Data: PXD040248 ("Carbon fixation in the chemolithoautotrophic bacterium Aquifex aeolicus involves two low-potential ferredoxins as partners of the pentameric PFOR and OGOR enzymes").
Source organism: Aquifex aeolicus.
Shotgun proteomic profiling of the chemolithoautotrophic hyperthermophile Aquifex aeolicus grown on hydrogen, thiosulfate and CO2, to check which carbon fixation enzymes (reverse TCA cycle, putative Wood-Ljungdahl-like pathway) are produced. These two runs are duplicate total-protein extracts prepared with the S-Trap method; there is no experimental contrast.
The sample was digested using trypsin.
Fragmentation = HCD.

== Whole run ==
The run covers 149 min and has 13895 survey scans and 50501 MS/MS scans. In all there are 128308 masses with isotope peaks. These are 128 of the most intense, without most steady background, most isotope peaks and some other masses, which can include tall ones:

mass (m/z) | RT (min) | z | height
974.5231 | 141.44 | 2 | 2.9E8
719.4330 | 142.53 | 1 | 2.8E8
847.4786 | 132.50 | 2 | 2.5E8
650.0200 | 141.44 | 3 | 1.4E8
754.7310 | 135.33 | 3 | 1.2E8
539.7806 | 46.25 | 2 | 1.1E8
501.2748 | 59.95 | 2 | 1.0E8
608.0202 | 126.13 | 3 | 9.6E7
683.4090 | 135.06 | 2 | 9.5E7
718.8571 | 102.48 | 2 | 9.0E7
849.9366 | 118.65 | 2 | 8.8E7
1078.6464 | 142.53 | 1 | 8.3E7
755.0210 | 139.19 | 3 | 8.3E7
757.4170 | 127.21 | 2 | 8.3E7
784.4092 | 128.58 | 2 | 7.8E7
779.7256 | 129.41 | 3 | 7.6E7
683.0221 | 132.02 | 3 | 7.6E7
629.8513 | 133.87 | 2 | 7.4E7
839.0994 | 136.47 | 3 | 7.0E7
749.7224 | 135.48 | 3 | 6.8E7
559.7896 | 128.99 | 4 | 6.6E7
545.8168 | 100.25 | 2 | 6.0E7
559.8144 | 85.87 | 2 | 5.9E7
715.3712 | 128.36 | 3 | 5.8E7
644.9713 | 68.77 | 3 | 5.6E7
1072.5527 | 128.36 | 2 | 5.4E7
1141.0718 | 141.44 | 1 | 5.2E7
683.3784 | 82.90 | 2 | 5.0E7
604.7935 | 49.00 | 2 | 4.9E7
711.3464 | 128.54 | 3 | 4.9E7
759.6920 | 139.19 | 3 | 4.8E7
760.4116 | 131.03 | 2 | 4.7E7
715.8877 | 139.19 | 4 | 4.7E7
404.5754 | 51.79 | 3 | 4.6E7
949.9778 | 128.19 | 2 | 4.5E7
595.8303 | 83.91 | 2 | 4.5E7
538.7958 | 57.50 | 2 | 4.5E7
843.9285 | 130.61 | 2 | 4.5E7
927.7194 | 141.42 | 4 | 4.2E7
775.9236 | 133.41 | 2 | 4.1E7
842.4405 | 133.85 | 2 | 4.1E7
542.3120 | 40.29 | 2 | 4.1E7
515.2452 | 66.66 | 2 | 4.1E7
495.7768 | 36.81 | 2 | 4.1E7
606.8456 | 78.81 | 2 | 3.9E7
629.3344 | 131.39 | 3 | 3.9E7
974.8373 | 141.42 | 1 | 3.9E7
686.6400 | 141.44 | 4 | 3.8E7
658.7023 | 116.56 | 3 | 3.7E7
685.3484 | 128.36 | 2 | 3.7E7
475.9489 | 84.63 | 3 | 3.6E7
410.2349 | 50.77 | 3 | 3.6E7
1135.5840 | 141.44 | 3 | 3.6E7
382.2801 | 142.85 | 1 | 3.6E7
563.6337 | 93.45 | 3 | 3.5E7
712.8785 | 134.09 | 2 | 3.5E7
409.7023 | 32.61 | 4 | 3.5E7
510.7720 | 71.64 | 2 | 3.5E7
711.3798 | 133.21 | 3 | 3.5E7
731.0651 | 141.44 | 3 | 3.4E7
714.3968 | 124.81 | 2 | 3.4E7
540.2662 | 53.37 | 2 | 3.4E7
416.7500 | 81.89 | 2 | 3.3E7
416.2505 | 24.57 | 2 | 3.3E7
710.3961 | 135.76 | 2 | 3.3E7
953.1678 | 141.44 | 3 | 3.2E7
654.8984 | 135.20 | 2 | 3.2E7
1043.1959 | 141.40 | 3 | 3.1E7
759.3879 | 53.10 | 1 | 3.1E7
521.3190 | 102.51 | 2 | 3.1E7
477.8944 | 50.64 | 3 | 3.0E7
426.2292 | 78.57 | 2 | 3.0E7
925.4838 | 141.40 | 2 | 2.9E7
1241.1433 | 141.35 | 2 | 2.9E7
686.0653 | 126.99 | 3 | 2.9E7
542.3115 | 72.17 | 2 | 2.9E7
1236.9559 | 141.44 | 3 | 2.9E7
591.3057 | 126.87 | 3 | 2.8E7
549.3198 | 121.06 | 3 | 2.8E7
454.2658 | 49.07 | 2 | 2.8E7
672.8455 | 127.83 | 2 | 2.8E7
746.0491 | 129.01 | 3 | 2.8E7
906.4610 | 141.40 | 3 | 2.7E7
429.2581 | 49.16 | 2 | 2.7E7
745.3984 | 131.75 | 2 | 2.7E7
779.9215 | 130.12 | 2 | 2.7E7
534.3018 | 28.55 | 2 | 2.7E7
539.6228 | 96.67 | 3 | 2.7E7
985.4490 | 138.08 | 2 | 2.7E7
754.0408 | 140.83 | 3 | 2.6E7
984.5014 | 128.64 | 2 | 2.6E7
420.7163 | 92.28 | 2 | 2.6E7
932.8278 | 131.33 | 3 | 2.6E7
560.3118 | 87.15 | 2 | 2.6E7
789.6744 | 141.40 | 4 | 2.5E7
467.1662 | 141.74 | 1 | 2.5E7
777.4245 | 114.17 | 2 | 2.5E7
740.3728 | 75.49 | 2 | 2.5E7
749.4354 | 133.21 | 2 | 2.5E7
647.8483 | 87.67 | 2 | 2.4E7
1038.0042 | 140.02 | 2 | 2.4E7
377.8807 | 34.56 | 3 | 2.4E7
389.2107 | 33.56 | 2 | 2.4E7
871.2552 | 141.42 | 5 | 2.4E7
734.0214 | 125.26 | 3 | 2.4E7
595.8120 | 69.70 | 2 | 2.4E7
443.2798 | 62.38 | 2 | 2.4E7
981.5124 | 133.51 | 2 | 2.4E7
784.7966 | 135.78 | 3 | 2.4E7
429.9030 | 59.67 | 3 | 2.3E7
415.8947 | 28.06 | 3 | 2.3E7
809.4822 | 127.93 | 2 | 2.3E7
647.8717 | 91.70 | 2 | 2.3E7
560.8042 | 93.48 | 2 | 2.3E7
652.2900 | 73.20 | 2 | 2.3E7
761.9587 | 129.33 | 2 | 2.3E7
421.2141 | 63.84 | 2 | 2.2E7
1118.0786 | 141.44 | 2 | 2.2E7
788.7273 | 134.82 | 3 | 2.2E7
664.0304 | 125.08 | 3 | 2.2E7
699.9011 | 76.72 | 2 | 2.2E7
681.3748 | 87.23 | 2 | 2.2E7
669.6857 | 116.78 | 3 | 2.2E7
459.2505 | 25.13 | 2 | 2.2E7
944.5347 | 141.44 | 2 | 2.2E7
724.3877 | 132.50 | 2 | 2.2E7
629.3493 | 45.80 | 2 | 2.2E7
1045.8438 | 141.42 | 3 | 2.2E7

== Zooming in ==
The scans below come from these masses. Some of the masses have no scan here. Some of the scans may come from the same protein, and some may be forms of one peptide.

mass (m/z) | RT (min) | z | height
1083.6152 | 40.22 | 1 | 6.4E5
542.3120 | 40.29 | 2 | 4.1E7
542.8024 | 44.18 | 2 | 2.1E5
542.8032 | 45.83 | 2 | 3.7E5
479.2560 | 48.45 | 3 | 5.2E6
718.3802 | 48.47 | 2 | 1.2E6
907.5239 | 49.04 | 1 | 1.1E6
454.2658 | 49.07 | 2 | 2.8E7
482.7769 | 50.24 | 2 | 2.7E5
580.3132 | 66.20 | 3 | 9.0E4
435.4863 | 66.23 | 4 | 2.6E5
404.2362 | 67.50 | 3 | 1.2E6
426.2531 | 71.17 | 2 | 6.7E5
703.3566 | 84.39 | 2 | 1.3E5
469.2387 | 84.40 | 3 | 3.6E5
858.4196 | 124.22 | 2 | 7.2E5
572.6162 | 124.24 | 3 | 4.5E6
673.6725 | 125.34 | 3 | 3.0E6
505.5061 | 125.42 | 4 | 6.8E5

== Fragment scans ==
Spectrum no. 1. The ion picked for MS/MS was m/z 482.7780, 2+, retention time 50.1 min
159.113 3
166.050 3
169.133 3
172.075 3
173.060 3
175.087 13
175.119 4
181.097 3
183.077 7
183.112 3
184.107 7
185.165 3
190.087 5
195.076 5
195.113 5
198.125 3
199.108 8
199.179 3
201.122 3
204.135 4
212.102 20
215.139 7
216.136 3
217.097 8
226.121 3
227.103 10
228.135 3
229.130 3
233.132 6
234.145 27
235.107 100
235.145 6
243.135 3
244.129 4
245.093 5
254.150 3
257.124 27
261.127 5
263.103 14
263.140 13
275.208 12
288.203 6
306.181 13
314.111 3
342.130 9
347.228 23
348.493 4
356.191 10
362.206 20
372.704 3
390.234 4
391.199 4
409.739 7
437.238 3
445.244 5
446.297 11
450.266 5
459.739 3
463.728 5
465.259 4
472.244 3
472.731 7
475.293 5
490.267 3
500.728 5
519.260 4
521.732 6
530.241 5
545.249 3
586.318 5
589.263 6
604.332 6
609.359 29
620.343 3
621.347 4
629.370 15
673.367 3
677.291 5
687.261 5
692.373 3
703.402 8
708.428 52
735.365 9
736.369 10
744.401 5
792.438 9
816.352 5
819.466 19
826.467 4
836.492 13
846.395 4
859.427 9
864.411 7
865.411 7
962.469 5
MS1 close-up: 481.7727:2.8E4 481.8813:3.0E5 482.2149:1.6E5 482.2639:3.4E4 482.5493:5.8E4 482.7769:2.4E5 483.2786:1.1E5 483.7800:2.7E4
Sequences that fit:
- (cam)-AQVYVLSK: very likely
Source protein: Elongation factor Tu (tufA, O66429)
Interpreted peaks: 215.139 (y4-NH3²⁺) | 216.136 (y2-H2O) | 229.130 (a2) | 234.145 (y2) | 257.124 (b2) | 347.228 (y3) | 356.191 (b3) | 362.206 (internal VYV) | 391.199 (internal QVY) | 409.739 (y7-H2O²⁺) | 446.297 (y4) | 475.293 (internal VYVL) | 490.267 (internal QVYV) | 519.260 (b4) | 609.359 (y5) | 708.428 (y6) | 819.466 (y7-NH3) | 836.492 (y7)

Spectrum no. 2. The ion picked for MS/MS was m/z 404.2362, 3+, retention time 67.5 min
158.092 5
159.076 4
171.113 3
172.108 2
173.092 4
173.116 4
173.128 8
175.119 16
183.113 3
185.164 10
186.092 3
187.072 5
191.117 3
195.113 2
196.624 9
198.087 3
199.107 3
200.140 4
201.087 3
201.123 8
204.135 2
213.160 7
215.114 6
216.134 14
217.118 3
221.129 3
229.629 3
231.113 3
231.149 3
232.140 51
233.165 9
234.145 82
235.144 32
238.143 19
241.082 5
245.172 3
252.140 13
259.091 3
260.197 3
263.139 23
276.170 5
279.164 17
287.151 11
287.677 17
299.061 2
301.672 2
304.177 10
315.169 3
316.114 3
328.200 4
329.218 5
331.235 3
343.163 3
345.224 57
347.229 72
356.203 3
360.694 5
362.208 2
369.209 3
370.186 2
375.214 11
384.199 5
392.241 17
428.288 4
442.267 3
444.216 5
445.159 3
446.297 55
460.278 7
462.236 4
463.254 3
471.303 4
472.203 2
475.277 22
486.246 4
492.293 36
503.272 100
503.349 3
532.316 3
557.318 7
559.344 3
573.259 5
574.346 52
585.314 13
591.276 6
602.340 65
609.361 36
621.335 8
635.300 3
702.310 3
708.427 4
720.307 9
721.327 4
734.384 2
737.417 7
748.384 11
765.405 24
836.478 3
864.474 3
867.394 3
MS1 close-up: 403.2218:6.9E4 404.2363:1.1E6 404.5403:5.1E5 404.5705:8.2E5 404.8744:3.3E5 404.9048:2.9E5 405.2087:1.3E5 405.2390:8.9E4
Compared with scan 1, the neutral mass is about 246.15 Da heavier. Recurring here: scan 1's y2, y3, y4, y5 and y6. Shifted by that mass: that scan's b2 to 503.272 (b4 here), b3 to 602.340 (b5 here), b4 to 765.405 (b6 here).
Sequences that fit:
- FRAQVYVLSK: near certain
Source protein: Elongation factor Tu (tufA, O66429)
Interpreted peaks: 173.128 (internal LS-CO) | 183.113 (internal LS-H2O) | 185.164 (internal VL-CO) | 201.123 (internal LS) | 213.160 (internal VL) | 216.134 (y2-H2O) | 217.118 (y2-NH3) | 234.145 (y2) | 235.144 (internal VY-CO) | 252.140 (b4²⁺) | 263.139 (internal VY) | 287.151 (b2-NH3) | 301.672 (b5²⁺) | 304.177 (b2) | 329.218 (y3-H2O) | 347.229 (y3) | 356.203 (internal RAQ) | 362.208 (internal VYV) | 375.214 (b3) | 428.288 (y4-H2O) | 446.297 (y4) | 463.254 (internal YVLS) | 475.277 (a4) | 486.246 (b4-NH3) | 503.272 (b4) | 532.316 (y9²⁺) | 574.346 (a5) | 585.314 (b5-NH3) | 602.340 (b5) | 609.361 (y5) | 708.427 (y6) | 748.384 (b6-NH3) | 765.405 (b6) | 836.478 (a7) | 864.474 (b7)
Another precursor seems to contribute: FKGEEEFLGR (3+), giving 175.119 (y1) | 232.140 (y2) | 276.170 (b2) | 345.224 (y3) | 462.236 (b4) | 492.293 (y4) | 591.276 (b5) | 621.335 (y5) | 867.394 (b7)

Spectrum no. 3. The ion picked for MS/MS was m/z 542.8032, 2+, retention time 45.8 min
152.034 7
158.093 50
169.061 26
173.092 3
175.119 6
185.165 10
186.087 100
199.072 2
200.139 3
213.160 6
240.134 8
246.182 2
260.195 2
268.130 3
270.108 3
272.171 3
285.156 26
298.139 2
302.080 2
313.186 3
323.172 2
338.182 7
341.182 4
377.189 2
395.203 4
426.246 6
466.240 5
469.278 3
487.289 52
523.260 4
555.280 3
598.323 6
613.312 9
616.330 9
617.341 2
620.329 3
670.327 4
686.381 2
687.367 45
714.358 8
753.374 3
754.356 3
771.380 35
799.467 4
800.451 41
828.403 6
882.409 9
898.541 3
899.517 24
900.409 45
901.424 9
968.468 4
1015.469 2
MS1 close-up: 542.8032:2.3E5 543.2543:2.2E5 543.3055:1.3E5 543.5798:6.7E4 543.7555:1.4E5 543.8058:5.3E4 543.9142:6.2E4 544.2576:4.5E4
Sequences that fit:
- GQVLAQ(deam)PGSVK: near certain
Source protein: Elongation factor Tu (tufA, O66429)
Interpreted peaks: 158.093 (a2) | 169.061 (b2-NH3) | 185.165 (internal VL-CO) | 186.087 (b2) | 213.160 (internal VL) | 246.182 (y2) | 268.130 (b3-NH3) | 285.156 (b3) | 298.139 (internal AQ(deam)P) | 341.182 (internal PGSV) | 469.278 (b5) | 487.289 (y5) | 598.323 (b6) | 616.330 (y6) | 687.367 (y7) | 800.451 (y8) | 899.517 (y9)

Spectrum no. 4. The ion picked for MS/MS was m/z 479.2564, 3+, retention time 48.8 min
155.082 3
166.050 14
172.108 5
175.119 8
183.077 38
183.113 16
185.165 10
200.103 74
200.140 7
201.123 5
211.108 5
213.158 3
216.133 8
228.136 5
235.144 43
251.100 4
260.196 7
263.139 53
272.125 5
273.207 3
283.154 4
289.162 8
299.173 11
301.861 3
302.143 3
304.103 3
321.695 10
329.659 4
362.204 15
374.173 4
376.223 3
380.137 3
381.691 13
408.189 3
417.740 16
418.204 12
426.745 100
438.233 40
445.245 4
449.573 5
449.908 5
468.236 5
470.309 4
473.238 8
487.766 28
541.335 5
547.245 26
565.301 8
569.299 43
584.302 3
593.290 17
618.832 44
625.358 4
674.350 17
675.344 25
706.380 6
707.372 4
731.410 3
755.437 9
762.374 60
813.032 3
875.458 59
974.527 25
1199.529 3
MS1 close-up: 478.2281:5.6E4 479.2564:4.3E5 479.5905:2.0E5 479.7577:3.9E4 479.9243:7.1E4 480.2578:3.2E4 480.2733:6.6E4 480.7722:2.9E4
Sequences that fit:
- AQVYVLSKEEGGR: near certain
Source protein: Elongation factor Tu (tufA, O66429)
Interpreted peaks: 172.108 (a2) | 175.119 (y1) | 183.077 (b2-NH3) | 183.113 (internal LS-H2O) | 185.165 (internal VL-CO) | 200.103 (b2) | 200.140 (internal QV-CO) | 201.123 (internal LS) | 213.158 (internal VL) | 216.133 (internal SK) | 228.136 (internal QV) | 235.144 (internal VY-CO) | 263.139 (internal VY) | 289.162 (y3) | 299.173 (b3) | 329.659 (y6-NH3²⁺) | 362.204 (internal VYV) | 376.223 (internal YVL) | 381.691 (y7²⁺) | 418.204 (y4) | 438.233 (y8²⁺) | 487.766 (y9²⁺) | 547.245 (y5) | 565.301 (b10-H2O²⁺) | 569.299 (y10²⁺) | 618.832 (y11²⁺) | 674.350 (y12-NH3²⁺) | 675.344 (y6) | 762.374 (y7) | 875.458 (y8) | 974.527 (y9)

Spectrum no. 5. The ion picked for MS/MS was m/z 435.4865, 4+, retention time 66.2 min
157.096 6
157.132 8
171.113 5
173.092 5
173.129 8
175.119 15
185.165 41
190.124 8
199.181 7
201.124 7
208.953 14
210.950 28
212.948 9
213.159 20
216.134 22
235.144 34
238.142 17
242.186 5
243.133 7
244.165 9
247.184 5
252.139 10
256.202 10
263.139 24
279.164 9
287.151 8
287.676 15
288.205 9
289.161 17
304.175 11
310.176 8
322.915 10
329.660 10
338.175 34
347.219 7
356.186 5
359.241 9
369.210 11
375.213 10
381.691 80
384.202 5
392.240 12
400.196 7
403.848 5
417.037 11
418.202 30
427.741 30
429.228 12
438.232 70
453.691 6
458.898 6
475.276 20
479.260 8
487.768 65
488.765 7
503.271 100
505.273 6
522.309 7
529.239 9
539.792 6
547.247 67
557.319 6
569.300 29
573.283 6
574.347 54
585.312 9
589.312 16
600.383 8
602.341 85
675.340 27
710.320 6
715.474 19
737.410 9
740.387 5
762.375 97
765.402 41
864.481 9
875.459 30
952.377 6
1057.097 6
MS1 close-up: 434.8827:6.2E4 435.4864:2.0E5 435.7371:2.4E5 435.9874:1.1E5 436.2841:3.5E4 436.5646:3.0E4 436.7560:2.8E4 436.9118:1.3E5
Relative to scan 4, this peptide measures about 303.17 Da heavier. The peaks in common include that scan's y5, y6, y7, y7²⁺, y8, y8²⁺, y9²⁺ and y10²⁺. Shifted by that mass: that scan's b2 to 503.271 (b4 here), b3 to 602.341 (b5 here).
Sequences that fit:
- FRAQVYVLSKEEGGR: near certain
Source protein: Elongation factor Tu (tufA, O66429)
Interpreted peaks: 173.129 (internal LS-CO) | 175.119 (y1) | 185.165 (internal VL-CO) | 201.124 (internal LS) | 213.159 (internal VL) | 216.134 (internal SK) | 235.144 (internal VY-CO) | 243.133 (b4-H2O²⁺) | 252.139 (b4²⁺) | 263.139 (internal VY) | 287.151 (b2-NH3) | 289.161 (y3) | 304.175 (b2) | 329.660 (y6-NH3²⁺) | 338.175 (y6²⁺) | 347.219 (a3) | 375.213 (b3) | 381.691 (y7²⁺) | 400.196 (y4-H2O) | 418.202 (y4) | 429.228 (y8-H2O²⁺) | 438.232 (y8²⁺) | 475.276 (a4) | 479.260 (y13³⁺) | 487.768 (y9²⁺) | 503.271 (b4) | 529.239 (y5-H2O) | 547.247 (y5) | 569.300 (y10²⁺) | 574.347 (a5) | 585.312 (b5-NH3) | 602.341 (b5) | 675.340 (y6) | 737.410 (a6) | 762.375 (y7) | 765.402 (b6) | 864.481 (b7) | 875.459 (y8)

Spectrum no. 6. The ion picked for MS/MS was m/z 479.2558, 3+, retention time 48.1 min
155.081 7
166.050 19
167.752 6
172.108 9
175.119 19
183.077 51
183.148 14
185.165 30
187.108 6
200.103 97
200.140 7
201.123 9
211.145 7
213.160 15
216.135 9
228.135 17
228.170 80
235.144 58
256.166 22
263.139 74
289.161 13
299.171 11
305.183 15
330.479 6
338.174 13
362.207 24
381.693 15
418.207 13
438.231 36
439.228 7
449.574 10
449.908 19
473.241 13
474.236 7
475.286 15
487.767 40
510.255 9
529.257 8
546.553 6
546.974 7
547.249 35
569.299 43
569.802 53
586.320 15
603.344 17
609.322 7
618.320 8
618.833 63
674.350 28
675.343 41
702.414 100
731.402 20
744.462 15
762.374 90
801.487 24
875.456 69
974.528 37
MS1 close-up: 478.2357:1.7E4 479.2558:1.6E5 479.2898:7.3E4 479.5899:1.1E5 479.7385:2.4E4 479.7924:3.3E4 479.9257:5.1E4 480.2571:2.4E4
The same precursor as scan 4. The peaks in common include that scan's y7, y7²⁺, y8, y8²⁺, y9, y9²⁺, y10²⁺ and y11²⁺.
Sequences that fit:
- AQVYVLSKEEGGR: near certain
Source protein: Elongation factor Tu (tufA, O66429)
Interpreted peaks: 172.108 (a2) | 175.119 (y1) | 183.077 (b2-NH3) | 185.165 (internal VL-CO) | 200.103 (b2) | 200.140 (internal QV-CO) | 201.123 (internal LS) | 213.160 (internal VL) | 216.135 (internal SK) | 228.135 (internal QV) | 235.144 (internal VY-CO) | 263.139 (internal VY) | 289.161 (y3) | 299.171 (b3) | 338.174 (y6²⁺) | 362.207 (internal VYV) | 381.693 (y7²⁺) | 418.207 (y4) | 438.231 (y8²⁺) | 487.767 (y9²⁺) | 547.249 (y5) | 569.299 (y10²⁺) | 569.802 (y10²⁺ 13C) | 618.833 (y11²⁺) | 674.350 (y12-NH3²⁺) | 675.343 (y6) | 762.374 (y7) | 875.456 (y8) | 974.528 (y9)

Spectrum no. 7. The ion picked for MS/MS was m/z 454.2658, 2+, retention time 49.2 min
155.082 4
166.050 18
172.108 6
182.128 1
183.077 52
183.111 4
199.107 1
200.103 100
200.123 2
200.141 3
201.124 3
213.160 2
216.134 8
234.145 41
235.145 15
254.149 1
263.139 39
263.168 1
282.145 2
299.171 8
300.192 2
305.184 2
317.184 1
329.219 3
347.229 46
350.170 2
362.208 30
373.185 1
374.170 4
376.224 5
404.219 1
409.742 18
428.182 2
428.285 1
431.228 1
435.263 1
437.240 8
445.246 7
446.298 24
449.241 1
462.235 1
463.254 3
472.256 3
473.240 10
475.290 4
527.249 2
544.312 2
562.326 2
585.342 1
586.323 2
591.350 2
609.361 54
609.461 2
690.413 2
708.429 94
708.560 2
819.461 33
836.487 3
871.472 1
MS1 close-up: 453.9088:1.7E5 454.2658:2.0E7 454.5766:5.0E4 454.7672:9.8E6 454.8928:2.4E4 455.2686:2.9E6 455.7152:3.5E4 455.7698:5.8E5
Compared with scan 1, this peptide measures about 57.02 Da lighter. Recurring here: scan 1's y2, y3, y4, y5, y6 and y7. Shifted by that mass: scan 1's b2 to 200.103, b3 to 299.171, b4 to 462.235.
Sequences that fit:
- AQVYVLSK: near certain
Source protein: Elongation factor Tu (tufA, O66429)
Interpreted peaks: 172.108 (a2) | 183.077 (b2-NH3) | 183.111 (internal LS-H2O) | 200.103 (b2) | 201.124 (internal LS) | 213.160 (internal VL) | 216.134 (y2-H2O) | 234.145 (y2) | 235.145 (internal VY-CO) | 263.139 (internal VY) | 282.145 (b3-NH3) | 299.171 (b3) | 300.192 (internal VLS) | 305.184 (y5²⁺) | 329.219 (y3-H2O) | 347.229 (y3) | 362.208 (internal VYV) | 376.224 (internal YVL) | 409.742 (y7-H2O²⁺) | 428.285 (y4-H2O) | 446.298 (y4) | 462.235 (b4) | 463.254 (internal YVLS) | 475.290 (internal VYVL) | 591.350 (y5-H2O) | 609.361 (y5) | 690.413 (y6-H2O) | 708.429 (y6) | 819.461 (y7-NH3) | 836.487 (y7)

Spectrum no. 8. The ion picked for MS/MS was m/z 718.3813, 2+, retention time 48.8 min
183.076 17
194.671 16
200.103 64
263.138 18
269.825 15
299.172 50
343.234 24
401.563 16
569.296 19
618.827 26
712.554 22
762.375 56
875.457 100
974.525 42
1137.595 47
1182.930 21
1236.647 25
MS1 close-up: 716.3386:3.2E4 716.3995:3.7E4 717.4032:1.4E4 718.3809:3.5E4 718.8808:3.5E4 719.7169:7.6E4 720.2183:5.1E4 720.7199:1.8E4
The same neutral mass as scan 4, at another charge and at about the same time. Recurring here: that scan's b2, b3, y7, y8, y9, y10²⁺ and y11²⁺.
Sequences that fit:
- AQVYVLSKEEGGR: very likely
Source protein: Elongation factor Tu (tufA, O66429)
Interpreted peaks: 183.076 (b2-NH3) | 200.103 (b2) | 263.138 (internal VY) | 299.172 (b3) | 569.296 (y10²⁺) | 618.827 (y11²⁺) | 762.375 (y7) | 875.457 (y8) | 974.525 (y9) | 1137.595 (y10) | 1236.647 (y11)

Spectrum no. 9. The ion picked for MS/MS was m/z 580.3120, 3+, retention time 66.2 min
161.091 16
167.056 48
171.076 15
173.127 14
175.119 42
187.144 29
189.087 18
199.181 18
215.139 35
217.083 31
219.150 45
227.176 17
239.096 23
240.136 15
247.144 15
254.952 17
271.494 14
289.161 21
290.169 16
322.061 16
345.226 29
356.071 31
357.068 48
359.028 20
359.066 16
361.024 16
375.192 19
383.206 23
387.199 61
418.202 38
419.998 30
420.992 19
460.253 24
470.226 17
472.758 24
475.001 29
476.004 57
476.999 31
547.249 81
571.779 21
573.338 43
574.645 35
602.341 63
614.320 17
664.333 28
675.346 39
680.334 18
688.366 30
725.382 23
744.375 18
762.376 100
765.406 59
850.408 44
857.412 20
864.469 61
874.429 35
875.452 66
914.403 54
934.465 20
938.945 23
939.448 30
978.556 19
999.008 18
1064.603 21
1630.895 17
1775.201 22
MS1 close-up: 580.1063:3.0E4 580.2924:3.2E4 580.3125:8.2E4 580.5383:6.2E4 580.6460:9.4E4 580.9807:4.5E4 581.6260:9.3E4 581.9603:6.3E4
Same neutral mass as scan 5, in a different charge state and at about the same time. The peaks in common include scan 5's b7, y1, y3, y4, y5, y6, y7 and y8.
Sequences that fit:
- FRAQVYVLSKEEGGR: near certain
Source protein: Elongation factor Tu (tufA, O66429)
Interpreted peaks: 175.119 (y1) | 289.161 (y3) | 383.206 (b6²⁺) | 418.202 (y4) | 547.249 (y5) | 574.645 (precursor-NH3³⁺) | 602.341 (b5) | 675.346 (y6) | 744.375 (y7-H2O) | 762.376 (y7) | 765.406 (b6) | 864.469 (b7) | 875.452 (y8) | 1064.603 (b9)

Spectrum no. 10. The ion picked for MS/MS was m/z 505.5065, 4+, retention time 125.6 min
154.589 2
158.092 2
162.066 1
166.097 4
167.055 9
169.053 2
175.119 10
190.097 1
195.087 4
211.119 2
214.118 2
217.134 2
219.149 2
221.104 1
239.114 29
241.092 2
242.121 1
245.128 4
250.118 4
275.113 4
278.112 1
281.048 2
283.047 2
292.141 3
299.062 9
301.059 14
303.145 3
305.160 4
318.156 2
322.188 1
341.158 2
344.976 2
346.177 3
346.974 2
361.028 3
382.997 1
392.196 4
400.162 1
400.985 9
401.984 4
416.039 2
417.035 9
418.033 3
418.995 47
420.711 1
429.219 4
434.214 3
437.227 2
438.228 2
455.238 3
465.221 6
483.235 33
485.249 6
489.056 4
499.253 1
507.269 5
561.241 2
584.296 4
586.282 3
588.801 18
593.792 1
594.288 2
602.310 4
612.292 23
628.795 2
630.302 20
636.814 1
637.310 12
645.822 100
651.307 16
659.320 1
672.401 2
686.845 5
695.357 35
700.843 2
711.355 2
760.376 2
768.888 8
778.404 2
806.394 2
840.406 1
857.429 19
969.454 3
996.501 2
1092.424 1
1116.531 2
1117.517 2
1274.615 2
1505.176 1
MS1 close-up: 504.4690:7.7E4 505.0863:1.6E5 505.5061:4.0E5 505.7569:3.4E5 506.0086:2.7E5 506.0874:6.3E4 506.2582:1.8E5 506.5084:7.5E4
Sequences that fit:
- HTPFFVNYRPQFYFR: near certain
Source protein: Elongation factor Tu (tufA, O66429)
Interpreted peaks: 158.092 (y1-NH3) | 175.119 (y1) | 211.119 (a2) | 214.118 (internal VN) | 217.134 (internal PF-CO) | 221.104 (b2-H2O) | 239.114 (b2) | 242.121 (b4²⁺) | 245.128 (internal PF) | 250.118 (internal NY-CO) | 278.112 (internal NY) | 305.160 (y2-NH3) | 318.156 (b3-H2O) | 322.188 (y2) | 346.177 (internal TPF) | 392.196 (internal PFF) | 429.219 (y6²⁺) | 434.214 (internal NYR) | 455.238 (a4) | 465.221 (b4-H2O) | 483.235 (b4) | 485.249 (y3) | 507.269 (y7²⁺) | 588.801 (y8²⁺) | 602.310 (a5) | 612.292 (b5-H2O) | 630.302 (b5) | 637.310 (y9-NH3²⁺) | 645.822 (y9²⁺) | 686.845 (y10-NH3²⁺) | 695.357 (y10²⁺) | 711.355 (b6-H2O) | 760.376 (y5) | 768.888 (y11²⁺) | 840.406 (y6-NH3) | 857.429 (y6) | 996.501 (y7-NH3)

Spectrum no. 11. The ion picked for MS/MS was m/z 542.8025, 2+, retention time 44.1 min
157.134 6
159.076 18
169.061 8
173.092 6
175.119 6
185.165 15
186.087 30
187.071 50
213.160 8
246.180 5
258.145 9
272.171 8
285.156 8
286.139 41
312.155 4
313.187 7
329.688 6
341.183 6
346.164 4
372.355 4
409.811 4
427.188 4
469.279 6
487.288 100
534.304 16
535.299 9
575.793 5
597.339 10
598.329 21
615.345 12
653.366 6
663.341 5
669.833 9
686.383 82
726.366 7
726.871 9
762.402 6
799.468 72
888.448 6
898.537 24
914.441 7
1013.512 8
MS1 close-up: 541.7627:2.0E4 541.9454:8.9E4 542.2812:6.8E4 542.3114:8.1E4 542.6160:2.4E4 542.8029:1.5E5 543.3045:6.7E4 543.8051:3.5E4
Sequences that fit:
- GQ(deam)VLAQPGSVK: very likely
Source protein: Elongation factor Tu (tufA, O66429)
Interpreted peaks: 159.076 (a2) | 169.061 (b2-H2O) | 185.165 (internal VL-CO) | 187.071 (b2) | 213.160 (internal VL) | 246.180 (y2) | 258.145 (a3) | 286.139 (b3) | 313.187 (internal LAQ) | 341.183 (internal PGSV) | 469.279 (y5-H2O) | 487.288 (y5) | 597.339 (y6-H2O) | 615.345 (y6) | 686.383 (y7) | 799.468 (y8) | 898.537 (y9)

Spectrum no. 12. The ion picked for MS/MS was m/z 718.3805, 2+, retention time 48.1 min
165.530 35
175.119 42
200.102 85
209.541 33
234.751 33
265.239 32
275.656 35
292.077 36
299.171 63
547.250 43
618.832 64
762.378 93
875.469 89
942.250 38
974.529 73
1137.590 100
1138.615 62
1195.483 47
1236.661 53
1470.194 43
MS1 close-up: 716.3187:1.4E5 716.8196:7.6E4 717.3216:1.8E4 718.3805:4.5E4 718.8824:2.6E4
The same neutral mass as scan 6, in a different charge state and at about the same time. Recurring here: scan 6's b2, b3, y1, y5, y7, y8, y9 and y11²⁺.
Sequences that fit:
- AQVYVLSKEEGGR: near certain
Source protein: Elongation factor Tu (tufA, O66429)
Interpreted peaks: 175.119 (y1) | 200.102 (b2) | 299.171 (b3) | 547.250 (y5) | 618.832 (y11²⁺) | 762.378 (y7) | 875.469 (y8) | 974.529 (y9) | 1137.590 (y10) | 1236.661 (y11)

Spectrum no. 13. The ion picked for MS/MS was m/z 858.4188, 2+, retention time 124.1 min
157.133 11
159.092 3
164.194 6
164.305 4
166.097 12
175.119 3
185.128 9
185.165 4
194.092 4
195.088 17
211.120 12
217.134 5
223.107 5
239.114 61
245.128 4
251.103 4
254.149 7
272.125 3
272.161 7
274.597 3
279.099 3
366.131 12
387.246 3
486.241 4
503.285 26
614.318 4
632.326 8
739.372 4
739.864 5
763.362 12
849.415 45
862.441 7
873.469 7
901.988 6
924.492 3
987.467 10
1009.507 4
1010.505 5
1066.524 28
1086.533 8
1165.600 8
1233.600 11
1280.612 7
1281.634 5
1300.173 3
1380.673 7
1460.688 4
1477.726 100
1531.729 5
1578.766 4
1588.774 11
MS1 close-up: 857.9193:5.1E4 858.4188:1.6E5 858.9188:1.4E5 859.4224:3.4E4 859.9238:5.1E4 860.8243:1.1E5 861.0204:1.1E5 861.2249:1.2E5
Sequences that fit:
- HTPFFVNYRPQFY: very likely
Source protein: Elongation factor Tu (tufA, O66429)
Interpreted peaks: 211.120 (a2) | 217.134 (internal PF-CO) | 239.114 (b2) | 245.128 (internal PF) | 739.372 (y11²⁺) | 849.415 (precursor-H2O²⁺) | 987.467 (y7) | 1086.533 (y8) | 1233.600 (y9) | 1380.673 (y10) | 1460.688 (y11-NH3) | 1477.726 (y11) | 1578.766 (y12)
Another precursor seems to contribute: ALSYDVGFVMEPSATK (2+), giving 185.128 (b2) | 272.161 (b3) | 503.285 (y5) | 632.326 (y6) | 763.362 (y7) | 1009.507 (y9) | 1066.524 (y10) | 1280.612 (y12)

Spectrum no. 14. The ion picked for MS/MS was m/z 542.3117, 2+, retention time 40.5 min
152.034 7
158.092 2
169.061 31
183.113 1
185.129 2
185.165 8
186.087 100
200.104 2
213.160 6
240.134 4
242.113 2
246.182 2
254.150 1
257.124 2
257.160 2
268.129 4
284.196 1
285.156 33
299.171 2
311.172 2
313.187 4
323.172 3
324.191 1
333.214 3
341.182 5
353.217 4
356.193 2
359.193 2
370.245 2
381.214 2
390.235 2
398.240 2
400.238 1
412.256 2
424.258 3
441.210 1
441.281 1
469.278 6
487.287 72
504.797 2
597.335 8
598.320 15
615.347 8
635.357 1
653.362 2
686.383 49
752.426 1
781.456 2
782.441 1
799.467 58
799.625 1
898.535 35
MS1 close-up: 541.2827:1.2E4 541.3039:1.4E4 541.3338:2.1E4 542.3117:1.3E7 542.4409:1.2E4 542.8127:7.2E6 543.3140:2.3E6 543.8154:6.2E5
Against scan 11, the neutral mass is about 0.98 Da lighter. Recurring here: that scan's y2, y5, y6, y7, y8 and y9. Moved by the same mass: scan 11's b2 to 186.087, b3 to 285.156.
Sequences that fit:
- GQVLAQPGSVK: near certain
Source protein: Elongation factor Tu (tufA, O66429)
Interpreted peaks: 158.092 (a2) | 169.061 (b2-NH3) | 185.129 (internal LA) | 185.165 (internal VL-CO) | 186.087 (b2) | 200.104 (internal AQ) | 213.160 (internal VL) | 242.113 (internal PGS) | 246.182 (y2) | 257.160 (a3) | 268.129 (b3-NH3) | 284.196 (internal VLA) | 285.156 (b3) | 299.171 (y6-H2O²⁺) | 313.187 (internal LAQ) | 333.214 (y3) | 341.182 (internal PGSV) | 370.245 (a4) | 381.214 (b4-NH3) | 390.235 (y4) | 398.240 (b4) | 400.238 (y8²⁺) | 412.256 (internal QVLA) | 441.281 (a5) | 469.278 (b5) | 487.287 (y5) | 504.797 (y10-H2O²⁺) | 597.335 (b6) | 598.320 (y6-NH3) | 615.347 (y6) | 686.383 (y7) | 781.456 (y8-H2O) | 782.441 (y8-NH3) | 799.467 (y8) | 898.535 (y9)

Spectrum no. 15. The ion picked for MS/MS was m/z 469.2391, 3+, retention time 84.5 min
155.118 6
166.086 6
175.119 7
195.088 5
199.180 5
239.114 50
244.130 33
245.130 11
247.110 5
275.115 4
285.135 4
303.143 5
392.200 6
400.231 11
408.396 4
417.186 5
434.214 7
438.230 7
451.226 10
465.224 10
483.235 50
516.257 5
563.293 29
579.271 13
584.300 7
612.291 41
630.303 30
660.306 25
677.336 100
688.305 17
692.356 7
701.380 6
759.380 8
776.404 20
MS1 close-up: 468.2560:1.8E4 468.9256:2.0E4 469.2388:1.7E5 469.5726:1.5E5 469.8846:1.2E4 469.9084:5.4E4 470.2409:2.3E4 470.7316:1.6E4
Relative to scan 13, the neutral mass is about 310.13 Da lighter. Shared peaks include that scan's b2. Shifted by that mass, divided by the ion's charge: scan 13's y7 to 677.336 (y5 here), y8 to 776.404 (y6 here), y11²⁺ to 584.300 (y9²⁺ here).
Sequences that fit:
- HTPFFVNYRPQ: near certain
Source protein: Elongation factor Tu (tufA, O66429)
Interpreted peaks: 239.114 (b2) | 244.130 (y2) | 245.130 (internal PF) | 400.231 (y3) | 434.214 (internal NYR) | 465.224 (b4-H2O) | 483.235 (b4) | 563.293 (y4) | 584.300 (y9²⁺) | 612.291 (b5-H2O) | 630.303 (b5) | 660.306 (y5-NH3) | 677.336 (y5) | 759.380 (y6-NH3) | 776.404 (y6)

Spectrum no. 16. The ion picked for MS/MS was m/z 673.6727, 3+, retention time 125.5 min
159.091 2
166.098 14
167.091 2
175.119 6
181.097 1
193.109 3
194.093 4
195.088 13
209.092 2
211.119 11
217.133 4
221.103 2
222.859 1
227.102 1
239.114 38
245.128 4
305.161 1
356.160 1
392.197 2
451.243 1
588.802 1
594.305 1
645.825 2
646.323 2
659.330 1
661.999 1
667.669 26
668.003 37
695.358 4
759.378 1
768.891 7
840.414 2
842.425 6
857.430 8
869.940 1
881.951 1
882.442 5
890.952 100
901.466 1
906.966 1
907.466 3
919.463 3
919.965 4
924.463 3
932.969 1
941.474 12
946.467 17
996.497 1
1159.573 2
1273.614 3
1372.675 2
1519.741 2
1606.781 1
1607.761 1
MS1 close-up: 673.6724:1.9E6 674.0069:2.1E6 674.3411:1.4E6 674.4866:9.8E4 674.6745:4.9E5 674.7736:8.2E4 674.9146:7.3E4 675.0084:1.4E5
Same neutral mass as scan 10, in a different charge state and at about the same time. The peaks in common include scan 10's b2, y1, y6, y8²⁺, y9²⁺, y10²⁺ and y11²⁺.
Sequences that fit:
- HTPFFVNYRPQFYFR: near certain
Source protein: Elongation factor Tu (tufA, O66429)
Interpreted peaks: 175.119 (y1) | 211.119 (a2) | 217.133 (internal PF-CO) | 221.103 (b2-H2O) | 239.114 (b2) | 245.128 (internal PF) | 305.161 (y2-NH3) | 392.197 (internal PFF) | 588.802 (y8²⁺) | 594.305 (y13³⁺) | 645.825 (y9²⁺) | 646.323 (y9²⁺ 13C) | 667.669 (precursor-H2O³⁺) | 668.003 (precursor-NH3³⁺) | 695.358 (y10²⁺) | 768.891 (y11²⁺) | 842.425 (y12²⁺) | 857.430 (y6) | 882.442 (y13-NH3²⁺) | 890.952 (y13²⁺) | 932.969 (y14-NH3²⁺) | 941.474 (y14²⁺) | 996.497 (y7-NH3) | 1159.573 (y8-NH3) | 1273.614 (y9-NH3) | 1372.675 (y10-NH3) | 1519.741 (y11-NH3)

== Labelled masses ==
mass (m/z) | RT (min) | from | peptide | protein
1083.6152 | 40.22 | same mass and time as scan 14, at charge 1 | GQVLAQPGSVK | tufA
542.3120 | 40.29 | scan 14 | GQVLAQPGSVK | tufA
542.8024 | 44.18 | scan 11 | GQ(deam)VLAQPGSVK | tufA
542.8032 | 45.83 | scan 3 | GQVLAQ(deam)PGSVK | tufA
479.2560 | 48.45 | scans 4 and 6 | AQVYVLSKEEGGR | tufA
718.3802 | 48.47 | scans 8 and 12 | AQVYVLSKEEGGR | tufA
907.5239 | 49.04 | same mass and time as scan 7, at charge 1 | AQVYVLSK | tufA
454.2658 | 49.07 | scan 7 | AQVYVLSK | tufA
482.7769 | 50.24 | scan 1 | (cam)-AQVYVLSK | tufA
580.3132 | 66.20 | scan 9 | FRAQVYVLSKEEGGR | tufA
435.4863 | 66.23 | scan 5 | FRAQVYVLSKEEGGR | tufA
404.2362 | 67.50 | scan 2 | FRAQVYVLSK | tufA
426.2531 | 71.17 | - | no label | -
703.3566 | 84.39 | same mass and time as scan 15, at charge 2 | HTPFFVNYRPQ | tufA
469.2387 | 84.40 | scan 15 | HTPFFVNYRPQ | tufA
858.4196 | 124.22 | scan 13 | HTPFFVNYRPQFY | tufA
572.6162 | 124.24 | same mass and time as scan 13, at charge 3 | HTPFFVNYRPQFY | tufA
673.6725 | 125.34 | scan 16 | HTPFFVNYRPQFYFR | tufA
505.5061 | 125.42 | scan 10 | HTPFFVNYRPQFYFR | tufA

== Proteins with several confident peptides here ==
- Scans 1, 2, 3, 4, 5, 6, 7, 8, 9, 10, 11, 12, 13, 14, 15 and 16: 8 peptides of Elongation factor Tu (tufA, O66429). These scans cover residues 300-310 and 315-344 of its 405 residues.